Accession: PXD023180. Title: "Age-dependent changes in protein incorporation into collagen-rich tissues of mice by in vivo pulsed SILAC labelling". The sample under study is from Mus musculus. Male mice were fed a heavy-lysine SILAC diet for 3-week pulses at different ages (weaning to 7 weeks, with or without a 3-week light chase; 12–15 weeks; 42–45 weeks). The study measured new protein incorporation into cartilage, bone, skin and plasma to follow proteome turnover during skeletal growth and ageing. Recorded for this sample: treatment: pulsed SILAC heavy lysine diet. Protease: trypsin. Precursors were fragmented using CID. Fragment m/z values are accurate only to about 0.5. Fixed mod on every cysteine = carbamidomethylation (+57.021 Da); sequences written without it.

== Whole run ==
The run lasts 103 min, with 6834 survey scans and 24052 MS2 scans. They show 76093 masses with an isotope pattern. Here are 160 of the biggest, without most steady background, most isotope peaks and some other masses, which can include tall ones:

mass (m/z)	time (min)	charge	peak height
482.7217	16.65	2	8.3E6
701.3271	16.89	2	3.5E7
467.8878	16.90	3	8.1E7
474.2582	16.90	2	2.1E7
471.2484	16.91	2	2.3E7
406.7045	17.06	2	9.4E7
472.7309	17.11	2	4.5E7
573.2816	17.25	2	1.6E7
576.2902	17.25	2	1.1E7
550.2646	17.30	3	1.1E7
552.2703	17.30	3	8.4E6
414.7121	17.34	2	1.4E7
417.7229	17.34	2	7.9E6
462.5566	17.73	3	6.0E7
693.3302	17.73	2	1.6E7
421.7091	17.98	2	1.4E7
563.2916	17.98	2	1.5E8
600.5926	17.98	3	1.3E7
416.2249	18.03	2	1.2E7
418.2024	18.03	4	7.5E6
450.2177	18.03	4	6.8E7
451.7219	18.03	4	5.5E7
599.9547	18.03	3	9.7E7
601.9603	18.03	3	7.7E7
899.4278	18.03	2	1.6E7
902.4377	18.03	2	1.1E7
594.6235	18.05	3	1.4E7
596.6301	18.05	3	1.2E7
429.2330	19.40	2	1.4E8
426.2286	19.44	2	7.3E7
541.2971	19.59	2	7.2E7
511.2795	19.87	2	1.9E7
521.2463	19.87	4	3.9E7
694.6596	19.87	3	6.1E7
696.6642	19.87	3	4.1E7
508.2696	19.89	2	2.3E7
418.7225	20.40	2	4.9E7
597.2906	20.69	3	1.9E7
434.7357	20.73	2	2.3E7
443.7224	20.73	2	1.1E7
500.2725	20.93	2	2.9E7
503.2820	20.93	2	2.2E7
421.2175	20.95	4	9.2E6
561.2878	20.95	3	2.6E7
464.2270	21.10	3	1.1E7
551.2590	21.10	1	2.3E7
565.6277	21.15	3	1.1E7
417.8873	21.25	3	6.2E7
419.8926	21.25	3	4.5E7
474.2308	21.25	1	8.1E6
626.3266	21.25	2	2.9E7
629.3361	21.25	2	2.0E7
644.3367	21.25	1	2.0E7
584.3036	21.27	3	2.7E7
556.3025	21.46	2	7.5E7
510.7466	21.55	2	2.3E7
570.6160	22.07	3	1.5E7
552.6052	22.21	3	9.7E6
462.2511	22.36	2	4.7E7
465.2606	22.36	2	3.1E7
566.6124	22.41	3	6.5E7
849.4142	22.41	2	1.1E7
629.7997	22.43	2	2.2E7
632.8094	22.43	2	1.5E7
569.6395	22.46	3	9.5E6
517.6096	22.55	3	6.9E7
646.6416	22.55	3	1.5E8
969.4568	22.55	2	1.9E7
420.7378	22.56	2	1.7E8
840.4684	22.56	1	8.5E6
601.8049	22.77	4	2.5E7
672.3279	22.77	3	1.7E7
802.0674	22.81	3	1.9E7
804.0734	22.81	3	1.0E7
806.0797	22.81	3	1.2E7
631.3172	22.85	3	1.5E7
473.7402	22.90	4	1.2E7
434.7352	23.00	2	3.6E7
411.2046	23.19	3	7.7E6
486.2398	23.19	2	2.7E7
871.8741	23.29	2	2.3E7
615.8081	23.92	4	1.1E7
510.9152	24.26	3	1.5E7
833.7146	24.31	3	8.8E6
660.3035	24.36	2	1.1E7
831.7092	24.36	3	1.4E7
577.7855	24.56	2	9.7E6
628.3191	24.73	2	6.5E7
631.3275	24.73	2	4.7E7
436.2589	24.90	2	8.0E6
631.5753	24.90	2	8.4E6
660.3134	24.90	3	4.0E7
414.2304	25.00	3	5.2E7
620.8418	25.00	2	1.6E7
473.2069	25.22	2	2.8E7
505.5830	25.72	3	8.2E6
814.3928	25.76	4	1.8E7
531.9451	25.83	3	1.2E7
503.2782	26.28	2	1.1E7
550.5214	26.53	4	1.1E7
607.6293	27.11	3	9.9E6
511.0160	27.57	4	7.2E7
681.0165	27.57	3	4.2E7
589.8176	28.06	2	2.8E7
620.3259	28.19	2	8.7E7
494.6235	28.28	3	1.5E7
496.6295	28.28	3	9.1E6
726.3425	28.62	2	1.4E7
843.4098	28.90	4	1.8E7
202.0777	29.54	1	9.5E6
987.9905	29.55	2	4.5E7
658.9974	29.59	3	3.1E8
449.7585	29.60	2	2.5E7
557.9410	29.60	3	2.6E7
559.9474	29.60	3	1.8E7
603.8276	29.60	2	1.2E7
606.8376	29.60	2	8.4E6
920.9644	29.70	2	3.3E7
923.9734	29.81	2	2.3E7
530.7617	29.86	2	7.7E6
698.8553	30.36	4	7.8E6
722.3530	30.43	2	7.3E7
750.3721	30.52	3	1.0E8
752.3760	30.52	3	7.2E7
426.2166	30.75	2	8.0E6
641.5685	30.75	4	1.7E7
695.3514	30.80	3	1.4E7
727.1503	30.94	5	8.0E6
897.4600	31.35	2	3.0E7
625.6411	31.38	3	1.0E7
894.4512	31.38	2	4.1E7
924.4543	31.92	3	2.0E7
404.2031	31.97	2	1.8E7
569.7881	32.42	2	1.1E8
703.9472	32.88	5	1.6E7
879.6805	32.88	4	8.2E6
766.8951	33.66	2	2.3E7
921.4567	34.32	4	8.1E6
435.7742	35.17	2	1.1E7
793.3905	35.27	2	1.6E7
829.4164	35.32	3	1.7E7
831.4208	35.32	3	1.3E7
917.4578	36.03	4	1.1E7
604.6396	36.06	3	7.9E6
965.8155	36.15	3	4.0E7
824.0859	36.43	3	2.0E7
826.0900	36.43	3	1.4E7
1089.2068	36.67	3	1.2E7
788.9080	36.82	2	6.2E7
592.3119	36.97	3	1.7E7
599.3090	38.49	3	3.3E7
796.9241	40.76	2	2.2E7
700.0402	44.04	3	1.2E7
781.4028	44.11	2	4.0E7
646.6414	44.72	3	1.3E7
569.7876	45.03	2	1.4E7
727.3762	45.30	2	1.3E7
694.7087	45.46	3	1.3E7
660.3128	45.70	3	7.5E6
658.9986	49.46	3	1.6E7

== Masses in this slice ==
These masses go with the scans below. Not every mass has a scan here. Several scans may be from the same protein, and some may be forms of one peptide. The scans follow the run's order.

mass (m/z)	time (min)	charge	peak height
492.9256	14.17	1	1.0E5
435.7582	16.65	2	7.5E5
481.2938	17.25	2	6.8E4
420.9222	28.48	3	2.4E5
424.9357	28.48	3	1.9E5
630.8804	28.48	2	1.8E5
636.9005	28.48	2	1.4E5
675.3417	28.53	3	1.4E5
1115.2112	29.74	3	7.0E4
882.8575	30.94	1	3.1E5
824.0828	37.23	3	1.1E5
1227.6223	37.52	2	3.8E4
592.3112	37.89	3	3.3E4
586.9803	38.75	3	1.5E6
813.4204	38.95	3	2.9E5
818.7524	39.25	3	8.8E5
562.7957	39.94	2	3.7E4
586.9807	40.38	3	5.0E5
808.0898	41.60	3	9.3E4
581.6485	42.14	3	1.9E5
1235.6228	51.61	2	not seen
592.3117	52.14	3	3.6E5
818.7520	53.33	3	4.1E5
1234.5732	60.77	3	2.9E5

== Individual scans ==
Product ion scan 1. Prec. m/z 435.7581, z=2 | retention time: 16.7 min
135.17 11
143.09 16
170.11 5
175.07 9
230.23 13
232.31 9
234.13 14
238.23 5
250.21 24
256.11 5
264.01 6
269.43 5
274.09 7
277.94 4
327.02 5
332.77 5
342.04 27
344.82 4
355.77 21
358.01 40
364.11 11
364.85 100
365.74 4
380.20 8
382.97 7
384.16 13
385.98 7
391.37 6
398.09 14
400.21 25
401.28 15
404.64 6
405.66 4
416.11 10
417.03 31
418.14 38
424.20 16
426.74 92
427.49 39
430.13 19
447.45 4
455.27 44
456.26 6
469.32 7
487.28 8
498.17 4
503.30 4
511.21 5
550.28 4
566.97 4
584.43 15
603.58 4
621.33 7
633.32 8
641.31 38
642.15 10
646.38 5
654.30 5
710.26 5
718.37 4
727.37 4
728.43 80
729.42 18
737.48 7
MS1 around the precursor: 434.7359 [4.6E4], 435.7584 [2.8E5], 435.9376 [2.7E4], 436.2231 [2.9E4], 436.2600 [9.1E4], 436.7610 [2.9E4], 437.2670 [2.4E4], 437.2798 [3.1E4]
Candidates, best first: {"AASGEAK[Label:13C(6)]PK[Label:13C(6)]": "very strong"}
From: Histone H1.3 (H1-3, P43277) (or a close relative)
Annotation: 250.21 -> y2 +PK[Label:13C(6)] | 384.16 -> y3 +K[Label:13C(6)] | 455.27 -> y4 +A | 584.43 -> y5 +E | 641.31 -> y6 +G | 728.43 -> y7 +S | 364.85 -> y7^2+ | 400.21 -> y8^2+ +A | 143.09 -> b2 +AA | 230.23 -> b3 +S | 416.11 -> b5 +GE | 487.28 -> b6 +A | 621.33 -> b7 +K[Label:13C(6)] | 718.37 -> b8 +P | 135.17 -> y1-18 | 232.31 -> y2-18 | 398.09 -> b5-18 | 469.32 -> b6-18 | 426.74 -> precursor-18^2+ | 456.26 -> y4 13C | 642.15 -> y6 13C | 729.42 -> y7 13C

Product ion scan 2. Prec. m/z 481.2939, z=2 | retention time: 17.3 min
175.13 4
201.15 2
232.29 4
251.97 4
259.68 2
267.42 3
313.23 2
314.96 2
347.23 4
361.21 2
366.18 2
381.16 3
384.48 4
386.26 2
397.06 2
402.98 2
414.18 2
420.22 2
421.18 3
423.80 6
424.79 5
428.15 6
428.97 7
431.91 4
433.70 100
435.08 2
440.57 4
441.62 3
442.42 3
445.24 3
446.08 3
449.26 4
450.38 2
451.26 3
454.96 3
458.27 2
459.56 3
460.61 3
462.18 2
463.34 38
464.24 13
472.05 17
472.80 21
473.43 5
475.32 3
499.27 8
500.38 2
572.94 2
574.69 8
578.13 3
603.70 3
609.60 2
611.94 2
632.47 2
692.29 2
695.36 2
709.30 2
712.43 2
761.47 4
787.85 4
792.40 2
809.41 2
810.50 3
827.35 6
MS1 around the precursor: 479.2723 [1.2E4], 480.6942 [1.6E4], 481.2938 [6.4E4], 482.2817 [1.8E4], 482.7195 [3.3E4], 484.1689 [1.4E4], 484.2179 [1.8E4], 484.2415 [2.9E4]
Candidates, best first: {"K[Label:13C(6)]DK[Label:13C(6)]DPVNK[Label:13C(6)]": "very strong"}
From: Small ribosomal subunit protein eS25 (Rps25, P62852)
Annotation: 463.34 -> y4 | 712.43 -> y6 +K[Label:13C(6)]D | 827.35 -> y7 +D | 499.27 -> b4 | 810.50 -> y7-17 | 472.05 -> precursor-18^2+ | 464.24 -> y4 13C | 500.38 -> b4 13C

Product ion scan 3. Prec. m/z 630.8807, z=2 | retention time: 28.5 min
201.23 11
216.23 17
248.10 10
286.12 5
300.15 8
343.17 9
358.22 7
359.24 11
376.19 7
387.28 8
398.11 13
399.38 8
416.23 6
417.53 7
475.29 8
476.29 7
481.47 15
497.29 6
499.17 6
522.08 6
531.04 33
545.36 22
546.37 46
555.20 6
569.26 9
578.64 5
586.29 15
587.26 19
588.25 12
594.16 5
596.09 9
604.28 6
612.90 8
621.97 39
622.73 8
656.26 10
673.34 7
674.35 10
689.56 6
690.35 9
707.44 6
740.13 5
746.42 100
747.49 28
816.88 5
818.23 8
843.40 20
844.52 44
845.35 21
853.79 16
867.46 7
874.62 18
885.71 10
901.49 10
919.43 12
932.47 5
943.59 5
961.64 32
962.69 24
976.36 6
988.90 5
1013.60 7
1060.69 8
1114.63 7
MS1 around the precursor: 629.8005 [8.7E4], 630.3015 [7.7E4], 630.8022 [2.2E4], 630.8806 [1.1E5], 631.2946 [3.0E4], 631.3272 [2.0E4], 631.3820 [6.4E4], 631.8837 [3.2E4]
Candidates, best first: {"SLVSKGTLVQTK": "very strong"}
From: Histone H1.3 (H1-3, P43277) (or a close relative)
Annotation: 248.10 -> y2 +TK | 376.19 -> y3 +Q | 475.29 -> y4 +V | 689.56 -> y6 +TL | 746.42 -> y7 +G | 874.62 -> y8 +K | 961.64 -> y9 +S | 481.47 -> y9^2+ | 1060.69 -> y10 +V | 531.04 -> y10^2+ | 201.23 -> b2 +SL | 300.15 -> b3 +V | 387.28 -> b4 +S | 673.34 -> b7 +KGT | 885.71 -> b9 +LV | 1013.60 -> b10 +Q | 1114.63 -> b11 +T | 358.22 -> y3-18 | 943.59 -> y9-18 | 497.29 -> b5-18 | 867.46 -> b9-18 | 359.24 -> a4 or y3-17 | 621.97 -> precursor-18^2+ | 747.49 -> y7 13C | 962.69 -> y9 13C

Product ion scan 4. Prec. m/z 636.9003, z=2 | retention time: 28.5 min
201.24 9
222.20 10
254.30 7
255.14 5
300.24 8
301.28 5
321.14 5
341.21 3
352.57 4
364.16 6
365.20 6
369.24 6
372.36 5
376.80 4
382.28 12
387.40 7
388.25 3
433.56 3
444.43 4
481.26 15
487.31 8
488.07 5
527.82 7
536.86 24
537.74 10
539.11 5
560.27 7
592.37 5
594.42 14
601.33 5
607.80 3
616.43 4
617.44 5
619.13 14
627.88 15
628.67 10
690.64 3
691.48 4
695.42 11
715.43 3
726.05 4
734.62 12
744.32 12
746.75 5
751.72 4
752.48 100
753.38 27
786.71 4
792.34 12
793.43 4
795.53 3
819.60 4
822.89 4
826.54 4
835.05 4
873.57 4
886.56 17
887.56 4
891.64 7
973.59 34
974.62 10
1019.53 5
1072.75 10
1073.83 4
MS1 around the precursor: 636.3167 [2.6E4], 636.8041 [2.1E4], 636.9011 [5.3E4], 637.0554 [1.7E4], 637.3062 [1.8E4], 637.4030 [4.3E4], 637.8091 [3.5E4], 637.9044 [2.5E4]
Relative to scan 3, the neutral mass is about 12.04 Da heavier. Shared peaks include that scan's b2, b3 and b4. Shifted by that mass, divided by the ion's charge: scan 3's y8 to 886.56, y9 to 973.59, y9^2+ to 487.31, y10 to 1072.75, y10^2+ to 536.86.
Candidates, best first: {"SLVSK[Label:13C(6)]GTLVQTK[Label:13C(6)]": "very strong"}
From: Histone H1.3 (H1-3, P43277) (or a close relative)
Annotation: 254.30 -> y2 +TK[Label:13C(6)] | 382.28 -> y3 +Q | 481.26 -> y4 +V | 594.42 -> y5 +L | 695.42 -> y6 +T | 752.48 -> y7 +G | 376.80 -> y7^2+ | 886.56 -> y8 +K[Label:13C(6)] | 973.59 -> y9 +S | 487.31 -> y9^2+ | 1072.75 -> y10 +V | 536.86 -> y10^2+ | 201.24 -> b2 +SL | 300.24 -> b3 +V | 387.40 -> b4 +S | 891.64 -> b9 | 365.20 -> y3-17 | 369.24 -> b4-18 | 873.57 -> b9-18 | 627.88 -> precursor-18^2+ | 753.38 -> y7 13C | 887.56 -> y8 13C | 974.62 -> y9 13C | 1073.83 -> y10 13C

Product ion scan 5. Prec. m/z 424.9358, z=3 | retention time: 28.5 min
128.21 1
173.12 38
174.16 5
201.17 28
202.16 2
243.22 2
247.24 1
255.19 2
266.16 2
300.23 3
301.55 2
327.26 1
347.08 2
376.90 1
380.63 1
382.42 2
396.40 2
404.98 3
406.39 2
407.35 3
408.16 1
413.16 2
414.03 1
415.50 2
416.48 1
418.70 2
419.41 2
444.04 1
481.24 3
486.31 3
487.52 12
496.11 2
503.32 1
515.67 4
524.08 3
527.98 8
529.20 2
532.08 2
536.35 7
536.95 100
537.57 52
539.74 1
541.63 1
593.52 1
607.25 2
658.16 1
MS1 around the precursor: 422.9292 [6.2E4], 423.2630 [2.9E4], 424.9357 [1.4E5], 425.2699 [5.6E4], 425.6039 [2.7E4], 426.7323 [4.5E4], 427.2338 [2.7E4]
Same neutral mass as scan 4, in a different charge state and at about the same time. Recurring here: scan 4's b2, b3, y4, y9^2+ and y10^2+.
Candidates, best first: {"SLVSK[Label:13C(6)]GTLVQTK[Label:13C(6)]": "very strong"}
From: Histone H1.3 (H1-3, P43277) (or a close relative)
Annotation: 481.24 -> y4 | 487.52 -> y9^2+ | 536.95 -> y10^2+ +V | 201.17 -> b2 +SL | 300.23 -> b3 +V | 527.98 -> y10-18^2+ | 173.12 -> a2

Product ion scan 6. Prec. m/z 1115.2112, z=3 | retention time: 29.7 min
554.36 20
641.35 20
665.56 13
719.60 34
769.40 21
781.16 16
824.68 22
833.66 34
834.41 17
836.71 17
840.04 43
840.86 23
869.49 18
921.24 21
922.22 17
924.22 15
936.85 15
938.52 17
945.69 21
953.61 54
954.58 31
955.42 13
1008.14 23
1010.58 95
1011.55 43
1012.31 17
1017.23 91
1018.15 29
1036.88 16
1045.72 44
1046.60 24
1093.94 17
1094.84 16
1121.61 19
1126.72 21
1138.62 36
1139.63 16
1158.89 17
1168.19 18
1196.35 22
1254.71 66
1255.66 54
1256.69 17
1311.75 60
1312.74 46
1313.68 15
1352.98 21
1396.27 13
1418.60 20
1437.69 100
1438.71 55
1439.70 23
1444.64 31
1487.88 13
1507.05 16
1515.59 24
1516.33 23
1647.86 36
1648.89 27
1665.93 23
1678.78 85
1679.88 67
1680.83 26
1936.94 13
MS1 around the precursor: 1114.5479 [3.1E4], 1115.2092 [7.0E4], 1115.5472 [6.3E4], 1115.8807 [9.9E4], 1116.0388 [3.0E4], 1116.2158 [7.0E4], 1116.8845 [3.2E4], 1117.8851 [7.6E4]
Candidates, best first: unidentified

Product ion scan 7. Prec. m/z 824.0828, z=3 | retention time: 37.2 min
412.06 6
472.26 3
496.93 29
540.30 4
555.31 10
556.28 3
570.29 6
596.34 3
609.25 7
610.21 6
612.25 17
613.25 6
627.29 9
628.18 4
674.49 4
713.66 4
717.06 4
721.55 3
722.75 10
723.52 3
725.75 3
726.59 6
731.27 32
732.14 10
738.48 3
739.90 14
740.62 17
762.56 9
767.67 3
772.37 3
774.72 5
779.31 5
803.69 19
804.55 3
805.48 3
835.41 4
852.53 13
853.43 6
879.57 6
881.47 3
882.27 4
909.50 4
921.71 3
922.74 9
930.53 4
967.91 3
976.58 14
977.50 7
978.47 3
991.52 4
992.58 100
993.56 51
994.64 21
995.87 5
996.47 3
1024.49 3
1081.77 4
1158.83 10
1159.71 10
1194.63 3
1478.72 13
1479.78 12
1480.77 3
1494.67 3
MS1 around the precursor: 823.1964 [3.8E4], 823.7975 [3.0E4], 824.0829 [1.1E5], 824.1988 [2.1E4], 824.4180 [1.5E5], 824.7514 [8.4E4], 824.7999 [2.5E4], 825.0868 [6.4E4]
Candidates, best first: {"GPP[Oxidation]GSAGSPGKDGLNGLP[Oxidation]GPIGP[Oxidation]P[Oxidation]GPR": "very weak", "GPP[Oxidation]GSAGSPGKDGLNGLP[Oxidation]GPIGPP[Oxidation]GP[Oxidation]R": "very weak"}
From: Collagen alpha-1(I) chain (Col1a1, P11087), if the peptide is right
Annotation (best match): 555.31 -> y5 | 612.25 -> y6 +G | 879.57 -> y9 +GPI | 992.58 -> y10 +P[Oxidation] | 496.93 -> y10^2+ | 922.74 -> y19^2+ | 1158.83 -> y25^2+ | 540.30 -> b7 | 627.29 -> b8 +S | 909.50 -> b11 +PGK | 1024.49 -> b12 +D | 1194.63 -> b14 +GL | 1478.72 -> b17 +NGL | 739.90 -> b17^2+ | 609.25 -> b8-18 | 881.47 -> a11 | 996.47 -> a12 | 731.27 -> b17-18^2+ or b17-17^2+ | 556.28 -> y5 13C | 613.25 -> y6 13C | 628.18 -> b8 13C | 993.56 -> y10 13C | 1479.78 -> b17 13C

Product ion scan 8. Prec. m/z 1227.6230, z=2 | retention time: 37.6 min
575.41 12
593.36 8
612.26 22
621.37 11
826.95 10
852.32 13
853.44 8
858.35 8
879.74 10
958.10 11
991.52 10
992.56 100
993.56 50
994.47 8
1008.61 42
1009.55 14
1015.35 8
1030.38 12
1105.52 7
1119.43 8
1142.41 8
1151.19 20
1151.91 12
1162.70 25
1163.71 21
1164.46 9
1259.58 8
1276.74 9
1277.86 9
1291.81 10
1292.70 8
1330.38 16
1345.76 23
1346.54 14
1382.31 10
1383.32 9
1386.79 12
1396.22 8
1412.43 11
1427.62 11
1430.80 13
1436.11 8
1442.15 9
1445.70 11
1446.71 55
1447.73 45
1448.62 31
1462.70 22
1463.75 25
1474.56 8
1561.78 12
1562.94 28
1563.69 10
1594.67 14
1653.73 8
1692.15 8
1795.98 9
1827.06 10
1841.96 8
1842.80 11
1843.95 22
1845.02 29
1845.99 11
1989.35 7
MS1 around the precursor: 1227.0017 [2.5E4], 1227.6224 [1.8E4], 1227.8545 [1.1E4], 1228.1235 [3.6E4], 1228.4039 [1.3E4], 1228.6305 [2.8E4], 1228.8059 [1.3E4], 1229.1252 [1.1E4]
Candidates, best first: none found

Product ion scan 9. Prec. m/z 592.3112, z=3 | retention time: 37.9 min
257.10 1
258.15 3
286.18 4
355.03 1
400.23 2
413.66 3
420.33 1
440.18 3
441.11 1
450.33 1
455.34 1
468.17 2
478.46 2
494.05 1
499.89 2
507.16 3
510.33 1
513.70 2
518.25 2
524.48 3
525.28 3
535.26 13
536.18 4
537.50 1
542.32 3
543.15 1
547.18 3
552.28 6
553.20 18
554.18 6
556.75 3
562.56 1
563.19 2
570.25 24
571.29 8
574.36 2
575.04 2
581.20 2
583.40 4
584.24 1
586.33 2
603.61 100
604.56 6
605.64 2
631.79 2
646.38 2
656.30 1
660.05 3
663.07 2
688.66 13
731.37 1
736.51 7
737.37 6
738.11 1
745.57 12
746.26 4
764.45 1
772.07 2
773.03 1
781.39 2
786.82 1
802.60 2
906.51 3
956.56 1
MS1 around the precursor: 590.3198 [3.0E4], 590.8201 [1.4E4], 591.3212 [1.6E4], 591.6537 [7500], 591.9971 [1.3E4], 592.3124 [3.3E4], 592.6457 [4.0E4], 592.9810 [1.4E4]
Candidates, best first: unknown

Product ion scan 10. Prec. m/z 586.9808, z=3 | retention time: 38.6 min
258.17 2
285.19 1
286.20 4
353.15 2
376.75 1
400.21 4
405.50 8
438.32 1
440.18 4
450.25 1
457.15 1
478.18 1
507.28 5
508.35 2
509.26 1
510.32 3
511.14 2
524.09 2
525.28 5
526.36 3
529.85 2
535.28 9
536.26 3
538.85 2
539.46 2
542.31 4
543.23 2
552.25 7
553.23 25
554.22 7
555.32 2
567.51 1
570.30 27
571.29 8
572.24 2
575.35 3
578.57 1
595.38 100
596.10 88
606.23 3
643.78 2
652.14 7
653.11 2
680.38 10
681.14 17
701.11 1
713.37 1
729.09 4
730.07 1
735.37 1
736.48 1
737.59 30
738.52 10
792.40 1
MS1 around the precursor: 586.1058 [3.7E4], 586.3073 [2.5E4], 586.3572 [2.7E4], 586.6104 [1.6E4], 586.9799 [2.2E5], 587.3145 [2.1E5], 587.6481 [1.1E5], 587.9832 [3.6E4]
Candidates, best first: {"DGLNGLP[Oxidation]GPIGPP[Oxidation]GPRGR": "very weak", "DGLNGLP[Oxidation]GPIGP[Oxidation]PGPRGR": "very weak"}
From: Collagen alpha-1(I) chain (Col1a1, P11087), if the peptide is right
Annotation (best match): 542.31 -> y5 | 510.32 -> y10^2+ | 538.85 -> y11^2+ +G | 595.38 -> y12^2+ +P[Oxidation] | 652.14 -> y13^2+ +L | 680.38 -> y14^2+ +G | 737.59 -> y15^2+ +N | 286.20 -> b3 +DGL | 400.21 -> b4 +N | 570.30 -> b6 +GL | 525.28 -> y5-17 | 440.18 -> b5-17 | 552.25 -> b6-18 | 553.23 -> b6-17 or b12^2+ | 571.29 -> b6 13C

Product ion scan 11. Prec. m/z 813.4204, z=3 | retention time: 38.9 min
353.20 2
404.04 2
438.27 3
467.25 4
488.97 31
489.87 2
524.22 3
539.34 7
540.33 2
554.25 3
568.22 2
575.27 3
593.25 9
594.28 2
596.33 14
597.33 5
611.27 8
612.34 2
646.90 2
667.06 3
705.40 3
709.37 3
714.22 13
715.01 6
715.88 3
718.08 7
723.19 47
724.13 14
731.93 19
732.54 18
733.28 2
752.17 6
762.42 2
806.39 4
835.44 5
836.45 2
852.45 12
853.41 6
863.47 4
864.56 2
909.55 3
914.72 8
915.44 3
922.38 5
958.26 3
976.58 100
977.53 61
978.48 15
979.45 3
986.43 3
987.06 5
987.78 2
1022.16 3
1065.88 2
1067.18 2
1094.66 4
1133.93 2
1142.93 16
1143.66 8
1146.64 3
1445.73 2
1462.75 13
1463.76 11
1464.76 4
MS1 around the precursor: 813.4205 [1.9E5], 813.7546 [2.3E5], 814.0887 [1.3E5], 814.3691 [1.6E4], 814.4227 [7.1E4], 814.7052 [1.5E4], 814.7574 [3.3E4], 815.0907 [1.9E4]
Candidates, best first: {"GPPGSAGSPGKDGLNGLP[Oxidation]GPIGPP[Oxidation]GPR": "moderate"}
From: Collagen alpha-1(I) chain (Col1a1, P11087), if the peptide is right
Annotation: 539.34 -> y5 | 596.33 -> y6 +G | 709.37 -> y7 +I | 806.39 -> y8 +P | 863.47 -> y9 +G | 976.58 -> y10 +P[Oxidation] | 488.97 -> y10^2+ | 1146.64 -> y12 +GL | 914.72 -> y19^2+ | 958.26 -> y20^2+ +S | 1022.16 -> y22^2+ +AG | 1142.93 -> y25^2+ +PGS | 467.25 -> b6 | 524.22 -> b7 +G | 611.27 -> b8 +S | 646.90 -> b15^2+ | 1462.75 -> b17 +GL | 731.93 -> b17^2+ | 593.25 -> b8-18 | 1445.73 -> b17-17 | 540.33 -> y5 13C | 594.28 -> b8-18 13C | 597.33 -> y6 13C | 612.34 -> b8 13C | 864.56 -> y9 13C | 977.53 -> y10 13C | 1463.76 -> b17 13C

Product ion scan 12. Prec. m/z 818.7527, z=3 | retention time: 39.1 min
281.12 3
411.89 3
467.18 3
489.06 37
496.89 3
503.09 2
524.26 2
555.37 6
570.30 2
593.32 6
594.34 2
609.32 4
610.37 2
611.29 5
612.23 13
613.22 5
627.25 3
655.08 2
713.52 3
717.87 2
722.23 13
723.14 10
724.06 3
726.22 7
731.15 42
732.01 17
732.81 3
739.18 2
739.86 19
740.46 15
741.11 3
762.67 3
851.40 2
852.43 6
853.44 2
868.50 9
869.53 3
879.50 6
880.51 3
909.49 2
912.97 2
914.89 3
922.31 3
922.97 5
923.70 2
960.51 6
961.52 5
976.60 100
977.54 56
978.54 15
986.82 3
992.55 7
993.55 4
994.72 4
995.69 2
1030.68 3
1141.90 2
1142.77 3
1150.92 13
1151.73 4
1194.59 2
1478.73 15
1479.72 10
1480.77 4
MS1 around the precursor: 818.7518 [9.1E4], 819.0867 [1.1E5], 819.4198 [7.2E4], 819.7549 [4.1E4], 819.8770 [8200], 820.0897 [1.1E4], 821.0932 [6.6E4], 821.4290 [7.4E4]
Candidates, best first: {"GPPGSAGSP[Oxidation]GKDGLNGLPGPIGP[Oxidation]P[Oxidation]GPR": "very weak", "GPPGSAGSP[Oxidation]GKDGLNGLPGPIGPP[Oxidation]GP[Oxidation]R": "very weak"}
From: Collagen alpha-1(I) chain (Col1a1, P11087), if the peptide is right
Annotation (best match): 555.37 -> y5 | 612.23 -> y6 +G | 411.89 -> y8^2+ +PI | 879.50 -> y9 +G | 976.60 -> y10 +P | 489.06 -> y10^2+ | 1150.92 -> y25^2+ | 467.18 -> b6 | 524.26 -> b7 +G | 611.29 -> b8 +S | 909.49 -> b11 +P[Oxidation]GK | 1194.59 -> b14 +DGL | 1478.73 -> b17 +NGL | 739.86 -> b17^2+ | 593.32 -> b8-18 | 731.15 -> b17-18^2+ | 613.22 -> y6 13C | 880.51 -> y9 13C | 977.54 -> y10 13C | 1479.72 -> b17 13C

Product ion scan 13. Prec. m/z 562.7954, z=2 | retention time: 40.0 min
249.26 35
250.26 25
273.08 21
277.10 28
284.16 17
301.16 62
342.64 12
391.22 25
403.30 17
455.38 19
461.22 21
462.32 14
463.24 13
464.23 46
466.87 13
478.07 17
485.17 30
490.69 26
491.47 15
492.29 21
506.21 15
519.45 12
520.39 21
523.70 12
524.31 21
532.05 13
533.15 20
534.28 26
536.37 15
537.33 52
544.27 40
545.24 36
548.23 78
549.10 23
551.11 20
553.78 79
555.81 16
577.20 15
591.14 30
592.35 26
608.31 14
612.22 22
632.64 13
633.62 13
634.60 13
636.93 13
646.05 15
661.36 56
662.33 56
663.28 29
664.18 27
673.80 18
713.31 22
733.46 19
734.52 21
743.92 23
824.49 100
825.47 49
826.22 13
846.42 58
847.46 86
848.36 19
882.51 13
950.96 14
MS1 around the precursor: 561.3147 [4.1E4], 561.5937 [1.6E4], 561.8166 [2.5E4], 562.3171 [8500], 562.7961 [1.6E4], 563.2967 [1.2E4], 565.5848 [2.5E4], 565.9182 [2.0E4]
Candidates, best first: {"NWYISPNPK[Label:13C(6)]": "very strong"}
From: Collagen alpha-1(I) chain (Col1a1, P11087)
Annotation: 250.26 -> y2 +PK[Label:13C(6)] | 461.22 -> y4 +PN | 548.23 -> y5 +S | 661.36 -> y6 +I | 824.49 -> y7 +Y | 301.16 -> b2 +NW | 464.23 -> b3 +Y | 284.16 -> b2-17 | 273.08 -> a2 | 553.78 -> precursor-18^2+ | 549.10 -> y5 13C | 825.47 -> y7 13C

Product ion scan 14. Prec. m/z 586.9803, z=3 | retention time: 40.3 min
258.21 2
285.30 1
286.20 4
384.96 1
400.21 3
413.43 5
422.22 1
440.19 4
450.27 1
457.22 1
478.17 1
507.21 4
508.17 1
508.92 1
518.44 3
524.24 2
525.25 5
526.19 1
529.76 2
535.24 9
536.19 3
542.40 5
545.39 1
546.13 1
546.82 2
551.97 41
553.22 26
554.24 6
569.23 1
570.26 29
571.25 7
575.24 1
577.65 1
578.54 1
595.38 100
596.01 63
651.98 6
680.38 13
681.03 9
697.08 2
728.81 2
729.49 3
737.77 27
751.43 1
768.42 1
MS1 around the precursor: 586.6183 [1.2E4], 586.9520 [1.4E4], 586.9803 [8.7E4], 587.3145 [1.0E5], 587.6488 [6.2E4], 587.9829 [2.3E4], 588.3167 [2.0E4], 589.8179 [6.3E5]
Candidates, best first: {"DGLNGLPGPIGPP[Oxidation]GP[Oxidation]RGR": "weak", "DGLNGLPGPIGP[Oxidation]P[Oxidation]GPRGR": "very weak"}
From: Collagen alpha-1(I) chain (Col1a1, P11087), if the peptide is right
Annotation (best match): 413.43 -> y8^2+ | 518.44 -> y10^2+ +PI | 546.82 -> y11^2+ +G | 595.38 -> y12^2+ +P | 651.98 -> y13^2+ +L | 680.38 -> y14^2+ +G | 737.77 -> y15^2+ +N | 286.20 -> b3 +DGL | 400.21 -> b4 +N | 570.26 -> b6 +GL | 440.19 -> b5-17 | 258.21 -> a3 | 571.25 -> b6 13C

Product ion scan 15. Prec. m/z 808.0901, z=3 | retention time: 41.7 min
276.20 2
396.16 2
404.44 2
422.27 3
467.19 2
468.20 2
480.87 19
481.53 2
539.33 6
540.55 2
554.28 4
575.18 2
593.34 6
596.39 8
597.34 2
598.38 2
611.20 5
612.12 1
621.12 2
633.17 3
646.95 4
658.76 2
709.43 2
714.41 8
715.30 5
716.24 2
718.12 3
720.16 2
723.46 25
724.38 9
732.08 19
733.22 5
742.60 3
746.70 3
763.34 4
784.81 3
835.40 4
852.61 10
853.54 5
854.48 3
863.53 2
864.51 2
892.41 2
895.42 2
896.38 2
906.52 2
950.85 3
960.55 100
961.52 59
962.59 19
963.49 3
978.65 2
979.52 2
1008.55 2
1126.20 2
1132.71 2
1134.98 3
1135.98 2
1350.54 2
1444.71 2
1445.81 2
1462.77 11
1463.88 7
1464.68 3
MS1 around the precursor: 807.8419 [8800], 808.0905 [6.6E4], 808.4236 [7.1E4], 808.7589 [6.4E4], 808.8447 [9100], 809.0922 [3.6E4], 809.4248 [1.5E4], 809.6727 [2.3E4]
Candidates, best first: {"GPPGSAGSPGKDGLNGLPGPIGPP[Oxidation]GPR": "very weak"}
From: Collagen alpha-1(I) chain (Col1a1, P11087), if the peptide is right
Annotation: 539.33 -> y5 | 596.39 -> y6 +G | 709.43 -> y7 +I | 863.53 -> y9 +GP | 960.55 -> y10 +P | 480.87 -> y10^2+ | 396.16 -> b5 | 467.19 -> b6 +A | 611.20 -> b8 +GS | 1008.55 -> b12 | 1462.77 -> b17 | 732.08 -> b17^2+ | 593.34 -> b8-18 | 597.34 -> y6 13C | 612.12 -> b8 13C | 864.51 -> y9 13C | 961.52 -> y10 13C | 1463.88 -> b17 13C

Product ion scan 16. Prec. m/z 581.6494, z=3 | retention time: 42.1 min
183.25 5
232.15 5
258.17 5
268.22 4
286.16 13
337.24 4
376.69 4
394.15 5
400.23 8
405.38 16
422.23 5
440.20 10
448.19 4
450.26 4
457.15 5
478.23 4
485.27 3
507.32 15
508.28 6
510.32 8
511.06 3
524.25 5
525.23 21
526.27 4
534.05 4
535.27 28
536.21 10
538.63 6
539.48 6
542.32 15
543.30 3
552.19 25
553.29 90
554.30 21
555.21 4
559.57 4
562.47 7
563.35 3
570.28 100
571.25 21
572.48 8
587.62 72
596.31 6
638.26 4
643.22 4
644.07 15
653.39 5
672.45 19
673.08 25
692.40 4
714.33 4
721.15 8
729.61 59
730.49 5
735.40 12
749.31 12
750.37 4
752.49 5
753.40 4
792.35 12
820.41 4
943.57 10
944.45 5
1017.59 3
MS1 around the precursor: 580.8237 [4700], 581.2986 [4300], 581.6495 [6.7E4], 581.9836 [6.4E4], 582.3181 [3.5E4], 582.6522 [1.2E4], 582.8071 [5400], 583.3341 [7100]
Candidates, best first: {"DGLNGLPGPIGPP[Oxidation]GPRGR": "moderate"}
From: Collagen alpha-1(I) chain (Col1a1, P11087), if the peptide is right
Annotation: 232.15 -> y2 +GR | 485.27 -> y4 +PR | 542.32 -> y5 +G | 752.49 -> y7 +PP[Oxidation] | 405.38 -> y8^2+ +G | 510.32 -> y10^2+ +PI | 587.62 -> y12^2+ +PG | 644.07 -> y13^2+ +L | 672.45 -> y14^2+ +G | 729.61 -> y15^2+ +N | 286.16 -> b3 +DGL | 400.23 -> b4 +N | 457.15 -> b5 +G | 570.28 -> b6 +L | 525.23 -> y5-17 | 735.40 -> y7-17 | 792.35 -> y8-17 | 268.22 -> b3-18 | 440.20 -> b5-17 | 552.19 -> b6-18 | 553.29 -> b6-17 | 258.17 -> a3 | 526.27 -> y5-17 13C | 543.30 -> y5 13C | 554.30 -> b6-17 13C | 571.25 -> b6 13C

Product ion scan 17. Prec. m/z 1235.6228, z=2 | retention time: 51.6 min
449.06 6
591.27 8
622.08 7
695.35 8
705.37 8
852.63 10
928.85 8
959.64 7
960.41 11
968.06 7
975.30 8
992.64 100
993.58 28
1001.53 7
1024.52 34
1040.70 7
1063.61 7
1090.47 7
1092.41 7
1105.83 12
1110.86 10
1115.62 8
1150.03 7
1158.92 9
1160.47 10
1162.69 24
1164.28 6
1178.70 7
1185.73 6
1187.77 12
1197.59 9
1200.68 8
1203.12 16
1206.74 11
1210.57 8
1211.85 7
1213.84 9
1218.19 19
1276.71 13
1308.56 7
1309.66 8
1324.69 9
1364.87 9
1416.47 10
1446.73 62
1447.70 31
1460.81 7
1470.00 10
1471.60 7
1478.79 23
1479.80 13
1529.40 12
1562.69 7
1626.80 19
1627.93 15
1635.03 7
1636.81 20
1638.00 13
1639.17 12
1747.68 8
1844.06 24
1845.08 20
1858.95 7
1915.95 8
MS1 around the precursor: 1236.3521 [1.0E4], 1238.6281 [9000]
Candidates, best first: {"GPP[Oxidation]GSAGSPGKDGLNGLP[Oxidation]GPIGP[Oxidation]P[Oxidation]GPR": "very weak", "GPP[Oxidation]GSAGSPGKDGLNGLP[Oxidation]GPIGPP[Oxidation]GP[Oxidation]R": "very weak"}
From: Collagen alpha-1(I) chain (Col1a1, P11087), if the peptide is right
Annotation (best match): 992.64 -> y10 | 1105.83 -> y11 +L | 1162.69 -> y12 +G | 1276.71 -> y13 +N | 695.35 -> y14^2+ +L | 1446.73 -> y15 +G | 1844.06 -> y19 | 1158.92 -> y25^2+ | 1024.52 -> b12 | 1308.56 -> b15 +GLN | 1478.79 -> b17 +GL | 1858.95 -> b21 | 1915.95 -> b22 +G | 1063.61 -> b13-18 | 1460.81 -> b17-18 | 993.58 -> y10 13C | 1447.70 -> y15 13C | 1479.80 -> b17 13C | 1845.08 -> y19 13C

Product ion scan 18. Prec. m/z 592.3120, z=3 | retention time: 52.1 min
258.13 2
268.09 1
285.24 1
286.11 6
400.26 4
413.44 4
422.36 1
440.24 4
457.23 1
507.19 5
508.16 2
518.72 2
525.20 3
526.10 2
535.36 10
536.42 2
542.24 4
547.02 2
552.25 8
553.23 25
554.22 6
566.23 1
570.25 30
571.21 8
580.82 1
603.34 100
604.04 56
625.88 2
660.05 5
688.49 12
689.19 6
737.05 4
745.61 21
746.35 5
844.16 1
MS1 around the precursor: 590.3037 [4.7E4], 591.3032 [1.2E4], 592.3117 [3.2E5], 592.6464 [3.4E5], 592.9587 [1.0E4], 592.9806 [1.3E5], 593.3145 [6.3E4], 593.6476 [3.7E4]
Candidates, best first: {"DGLNGLP[Oxidation]GPIGP[Oxidation]P[Oxidation]GPRGR": "very weak", "DGLNGLP[Oxidation]GP[Oxidation]IGPP[Oxidation]GPRGR": "very weak"}
From: Collagen alpha-1(I) chain (Col1a1, P11087), if the peptide is right
Annotation (best match): 413.44 -> y8^2+ | 603.34 -> y12^2+ | 660.05 -> y13^2+ +L | 688.49 -> y14^2+ +G | 745.61 -> y15^2+ +N | 535.36 -> y16^3+ +L | 286.11 -> b3 +DGL | 400.26 -> b4 +N | 570.25 -> b6 +GL | 525.20 -> y5-17 | 553.23 -> b6-17 | 258.13 -> a3 | 554.22 -> b6-17 13C | 571.21 -> b6 13C

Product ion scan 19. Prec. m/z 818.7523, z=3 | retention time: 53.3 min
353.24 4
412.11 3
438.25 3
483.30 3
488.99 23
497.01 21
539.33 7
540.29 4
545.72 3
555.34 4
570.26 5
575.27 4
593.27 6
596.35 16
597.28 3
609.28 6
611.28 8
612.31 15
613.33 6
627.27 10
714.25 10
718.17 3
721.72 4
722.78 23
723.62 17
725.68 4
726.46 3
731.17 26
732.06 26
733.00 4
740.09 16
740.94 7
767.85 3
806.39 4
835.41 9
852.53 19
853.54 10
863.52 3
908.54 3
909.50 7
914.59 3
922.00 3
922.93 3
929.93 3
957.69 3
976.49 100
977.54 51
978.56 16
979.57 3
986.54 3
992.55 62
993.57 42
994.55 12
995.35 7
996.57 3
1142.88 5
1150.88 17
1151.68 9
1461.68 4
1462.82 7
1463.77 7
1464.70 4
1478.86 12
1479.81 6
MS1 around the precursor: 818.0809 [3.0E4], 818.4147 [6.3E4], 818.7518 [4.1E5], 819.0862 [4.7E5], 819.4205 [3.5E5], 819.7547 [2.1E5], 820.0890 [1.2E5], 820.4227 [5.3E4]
Candidates, best first: {"GPP[Oxidation]GSAGSPGKDGLNGLP[Oxidation]GPIGPP[Oxidation]GPR": "very weak"}
From: Collagen alpha-1(I) chain (Col1a1, P11087), if the peptide is right
Annotation: 539.33 -> y5 | 596.35 -> y6 +G | 806.39 -> y8 +PI | 863.52 -> y9 +G | 976.49 -> y10 +P[Oxidation] | 488.99 -> y10^2+ | 914.59 -> y19^2+ | 986.54 -> y21^2+ +GS | 1150.88 -> y25^2+ | 412.11 -> b5 | 483.30 -> b6 +A | 627.27 -> b8 +GS | 909.50 -> b11 +PGK | 1478.86 -> b17 | 740.09 -> b17^2+ | 929.93 -> b21^2+ | 609.28 -> b8-18 | 1461.68 -> b17-17 | 597.28 -> y6 13C | 977.54 -> y10 13C | 1479.81 -> b17 13C

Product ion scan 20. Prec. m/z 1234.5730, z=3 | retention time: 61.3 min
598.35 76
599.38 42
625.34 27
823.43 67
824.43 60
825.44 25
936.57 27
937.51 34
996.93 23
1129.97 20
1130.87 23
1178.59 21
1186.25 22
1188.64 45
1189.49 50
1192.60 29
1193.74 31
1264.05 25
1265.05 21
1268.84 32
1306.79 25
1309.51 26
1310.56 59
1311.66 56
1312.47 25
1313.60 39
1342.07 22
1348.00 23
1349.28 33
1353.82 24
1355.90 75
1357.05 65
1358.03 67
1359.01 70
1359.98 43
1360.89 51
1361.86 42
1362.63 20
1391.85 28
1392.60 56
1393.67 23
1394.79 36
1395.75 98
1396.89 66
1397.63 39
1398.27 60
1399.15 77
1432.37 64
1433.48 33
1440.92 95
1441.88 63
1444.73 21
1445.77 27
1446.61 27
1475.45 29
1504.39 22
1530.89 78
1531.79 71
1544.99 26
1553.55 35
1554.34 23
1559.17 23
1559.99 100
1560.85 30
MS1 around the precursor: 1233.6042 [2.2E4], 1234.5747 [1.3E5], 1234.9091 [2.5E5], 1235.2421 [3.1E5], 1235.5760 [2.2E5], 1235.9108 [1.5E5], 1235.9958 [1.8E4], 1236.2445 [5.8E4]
Candidates, best first: {"TGDSGPAGPP[Oxidation]GPP[Oxidation]GPP[Oxidation]GP[Oxidation]PGPPSGGYDFSFLPQPPQEK": "very weak", "TGDSGPAGPP[Oxidation]GP[Oxidation]P[Oxidation]GPPGPP[Oxidation]GPPSGGYDFSFLPQPPQEK": "very weak"}
From: Collagen alpha-1(I) chain (Col1a1, P11087), if the peptide is right
Annotation (best match): 598.35 -> y5 | 823.43 -> y7 +PQ | 936.57 -> y8 +L | 1129.97 -> y21^2+ | 1348.00 -> y26^2+ | 1559.17 -> y31^2+ | 1444.73 -> b17 | 996.93 -> b23^2+ | 1310.56 -> b29^2+ | 625.34 -> b8-18

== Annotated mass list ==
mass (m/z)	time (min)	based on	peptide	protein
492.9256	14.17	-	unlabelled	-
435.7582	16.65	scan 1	AASGEAK[Label:13C(6)]PK[Label:13C(6)]	H1-3 (or a close relative)
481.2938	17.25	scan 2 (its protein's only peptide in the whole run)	K[Label:13C(6)]DK[Label:13C(6)]DPVNK[Label:13C(6)]	Rps25 (rests on one peptide)
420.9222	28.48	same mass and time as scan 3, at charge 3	SLVSKGTLVQTK	H1-3 (or a close relative)
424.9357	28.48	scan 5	SLVSK[Label:13C(6)]GTLVQTK[Label:13C(6)]	H1-3 (or a close relative)
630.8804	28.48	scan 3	SLVSKGTLVQTK	H1-3 (or a close relative)
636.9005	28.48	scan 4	SLVSK[Label:13C(6)]GTLVQTK[Label:13C(6)]	H1-3 (or a close relative)
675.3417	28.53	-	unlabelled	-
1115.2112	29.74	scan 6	unlabelled	-
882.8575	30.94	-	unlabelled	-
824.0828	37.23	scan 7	GPP[Oxidation]GSAGSPGKDGLNGLP[Oxidation]GPIGP[Oxidation]P[Oxidation]GPR (only a guess)	Col1a1, if the peptide is right
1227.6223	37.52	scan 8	unlabelled	-
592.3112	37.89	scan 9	unlabelled	-
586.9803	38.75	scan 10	DGLNGLP[Oxidation]GPIGPP[Oxidation]GPRGR (only a guess)	Col1a1, if the peptide is right
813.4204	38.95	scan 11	GPPGSAGSPGKDGLNGLP[Oxidation]GPIGPP[Oxidation]GPR (uncertain)	Col1a1, if the peptide is right
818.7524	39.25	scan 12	GPPGSAGSP[Oxidation]GKDGLNGLPGPIGP[Oxidation]P[Oxidation]GPR (only a guess)	Col1a1, if the peptide is right
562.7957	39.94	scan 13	NWYISPNPK[Label:13C(6)]	Col1a1
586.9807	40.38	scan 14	DGLNGLPGPIGPP[Oxidation]GP[Oxidation]RGR (only a guess)	Col1a1, if the peptide is right
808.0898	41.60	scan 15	GPPGSAGSPGKDGLNGLPGPIGPP[Oxidation]GPR (only a guess)	Col1a1, if the peptide is right
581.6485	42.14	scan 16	DGLNGLPGPIGPP[Oxidation]GPRGR (uncertain)	Col1a1, if the peptide is right
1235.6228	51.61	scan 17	GPP[Oxidation]GSAGSPGKDGLNGLP[Oxidation]GPIGP[Oxidation]P[Oxidation]GPR (only a guess)	Col1a1, if the peptide is right
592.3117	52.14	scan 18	DGLNGLP[Oxidation]GPIGP[Oxidation]P[Oxidation]GPRGR (only a guess)	Col1a1, if the peptide is right
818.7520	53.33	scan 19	GPP[Oxidation]GSAGSPGKDGLNGLP[Oxidation]GPIGPP[Oxidation]GPR (only a guess)	Col1a1, if the peptide is right
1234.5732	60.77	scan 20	TGDSGPAGPP[Oxidation]GPP[Oxidation]GPP[Oxidation]GP[Oxidation]PGPPSGGYDFSFLPQPPQEK (only a guess)	Col1a1, if the peptide is right

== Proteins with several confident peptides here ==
- Scans 1, 3, 4 and 5: 2 peptides of Histone H1.3 (H1-3, P43277). These scans cover residues 87-98 and 112-120 of its 221 residues. Each could also come from a close relative.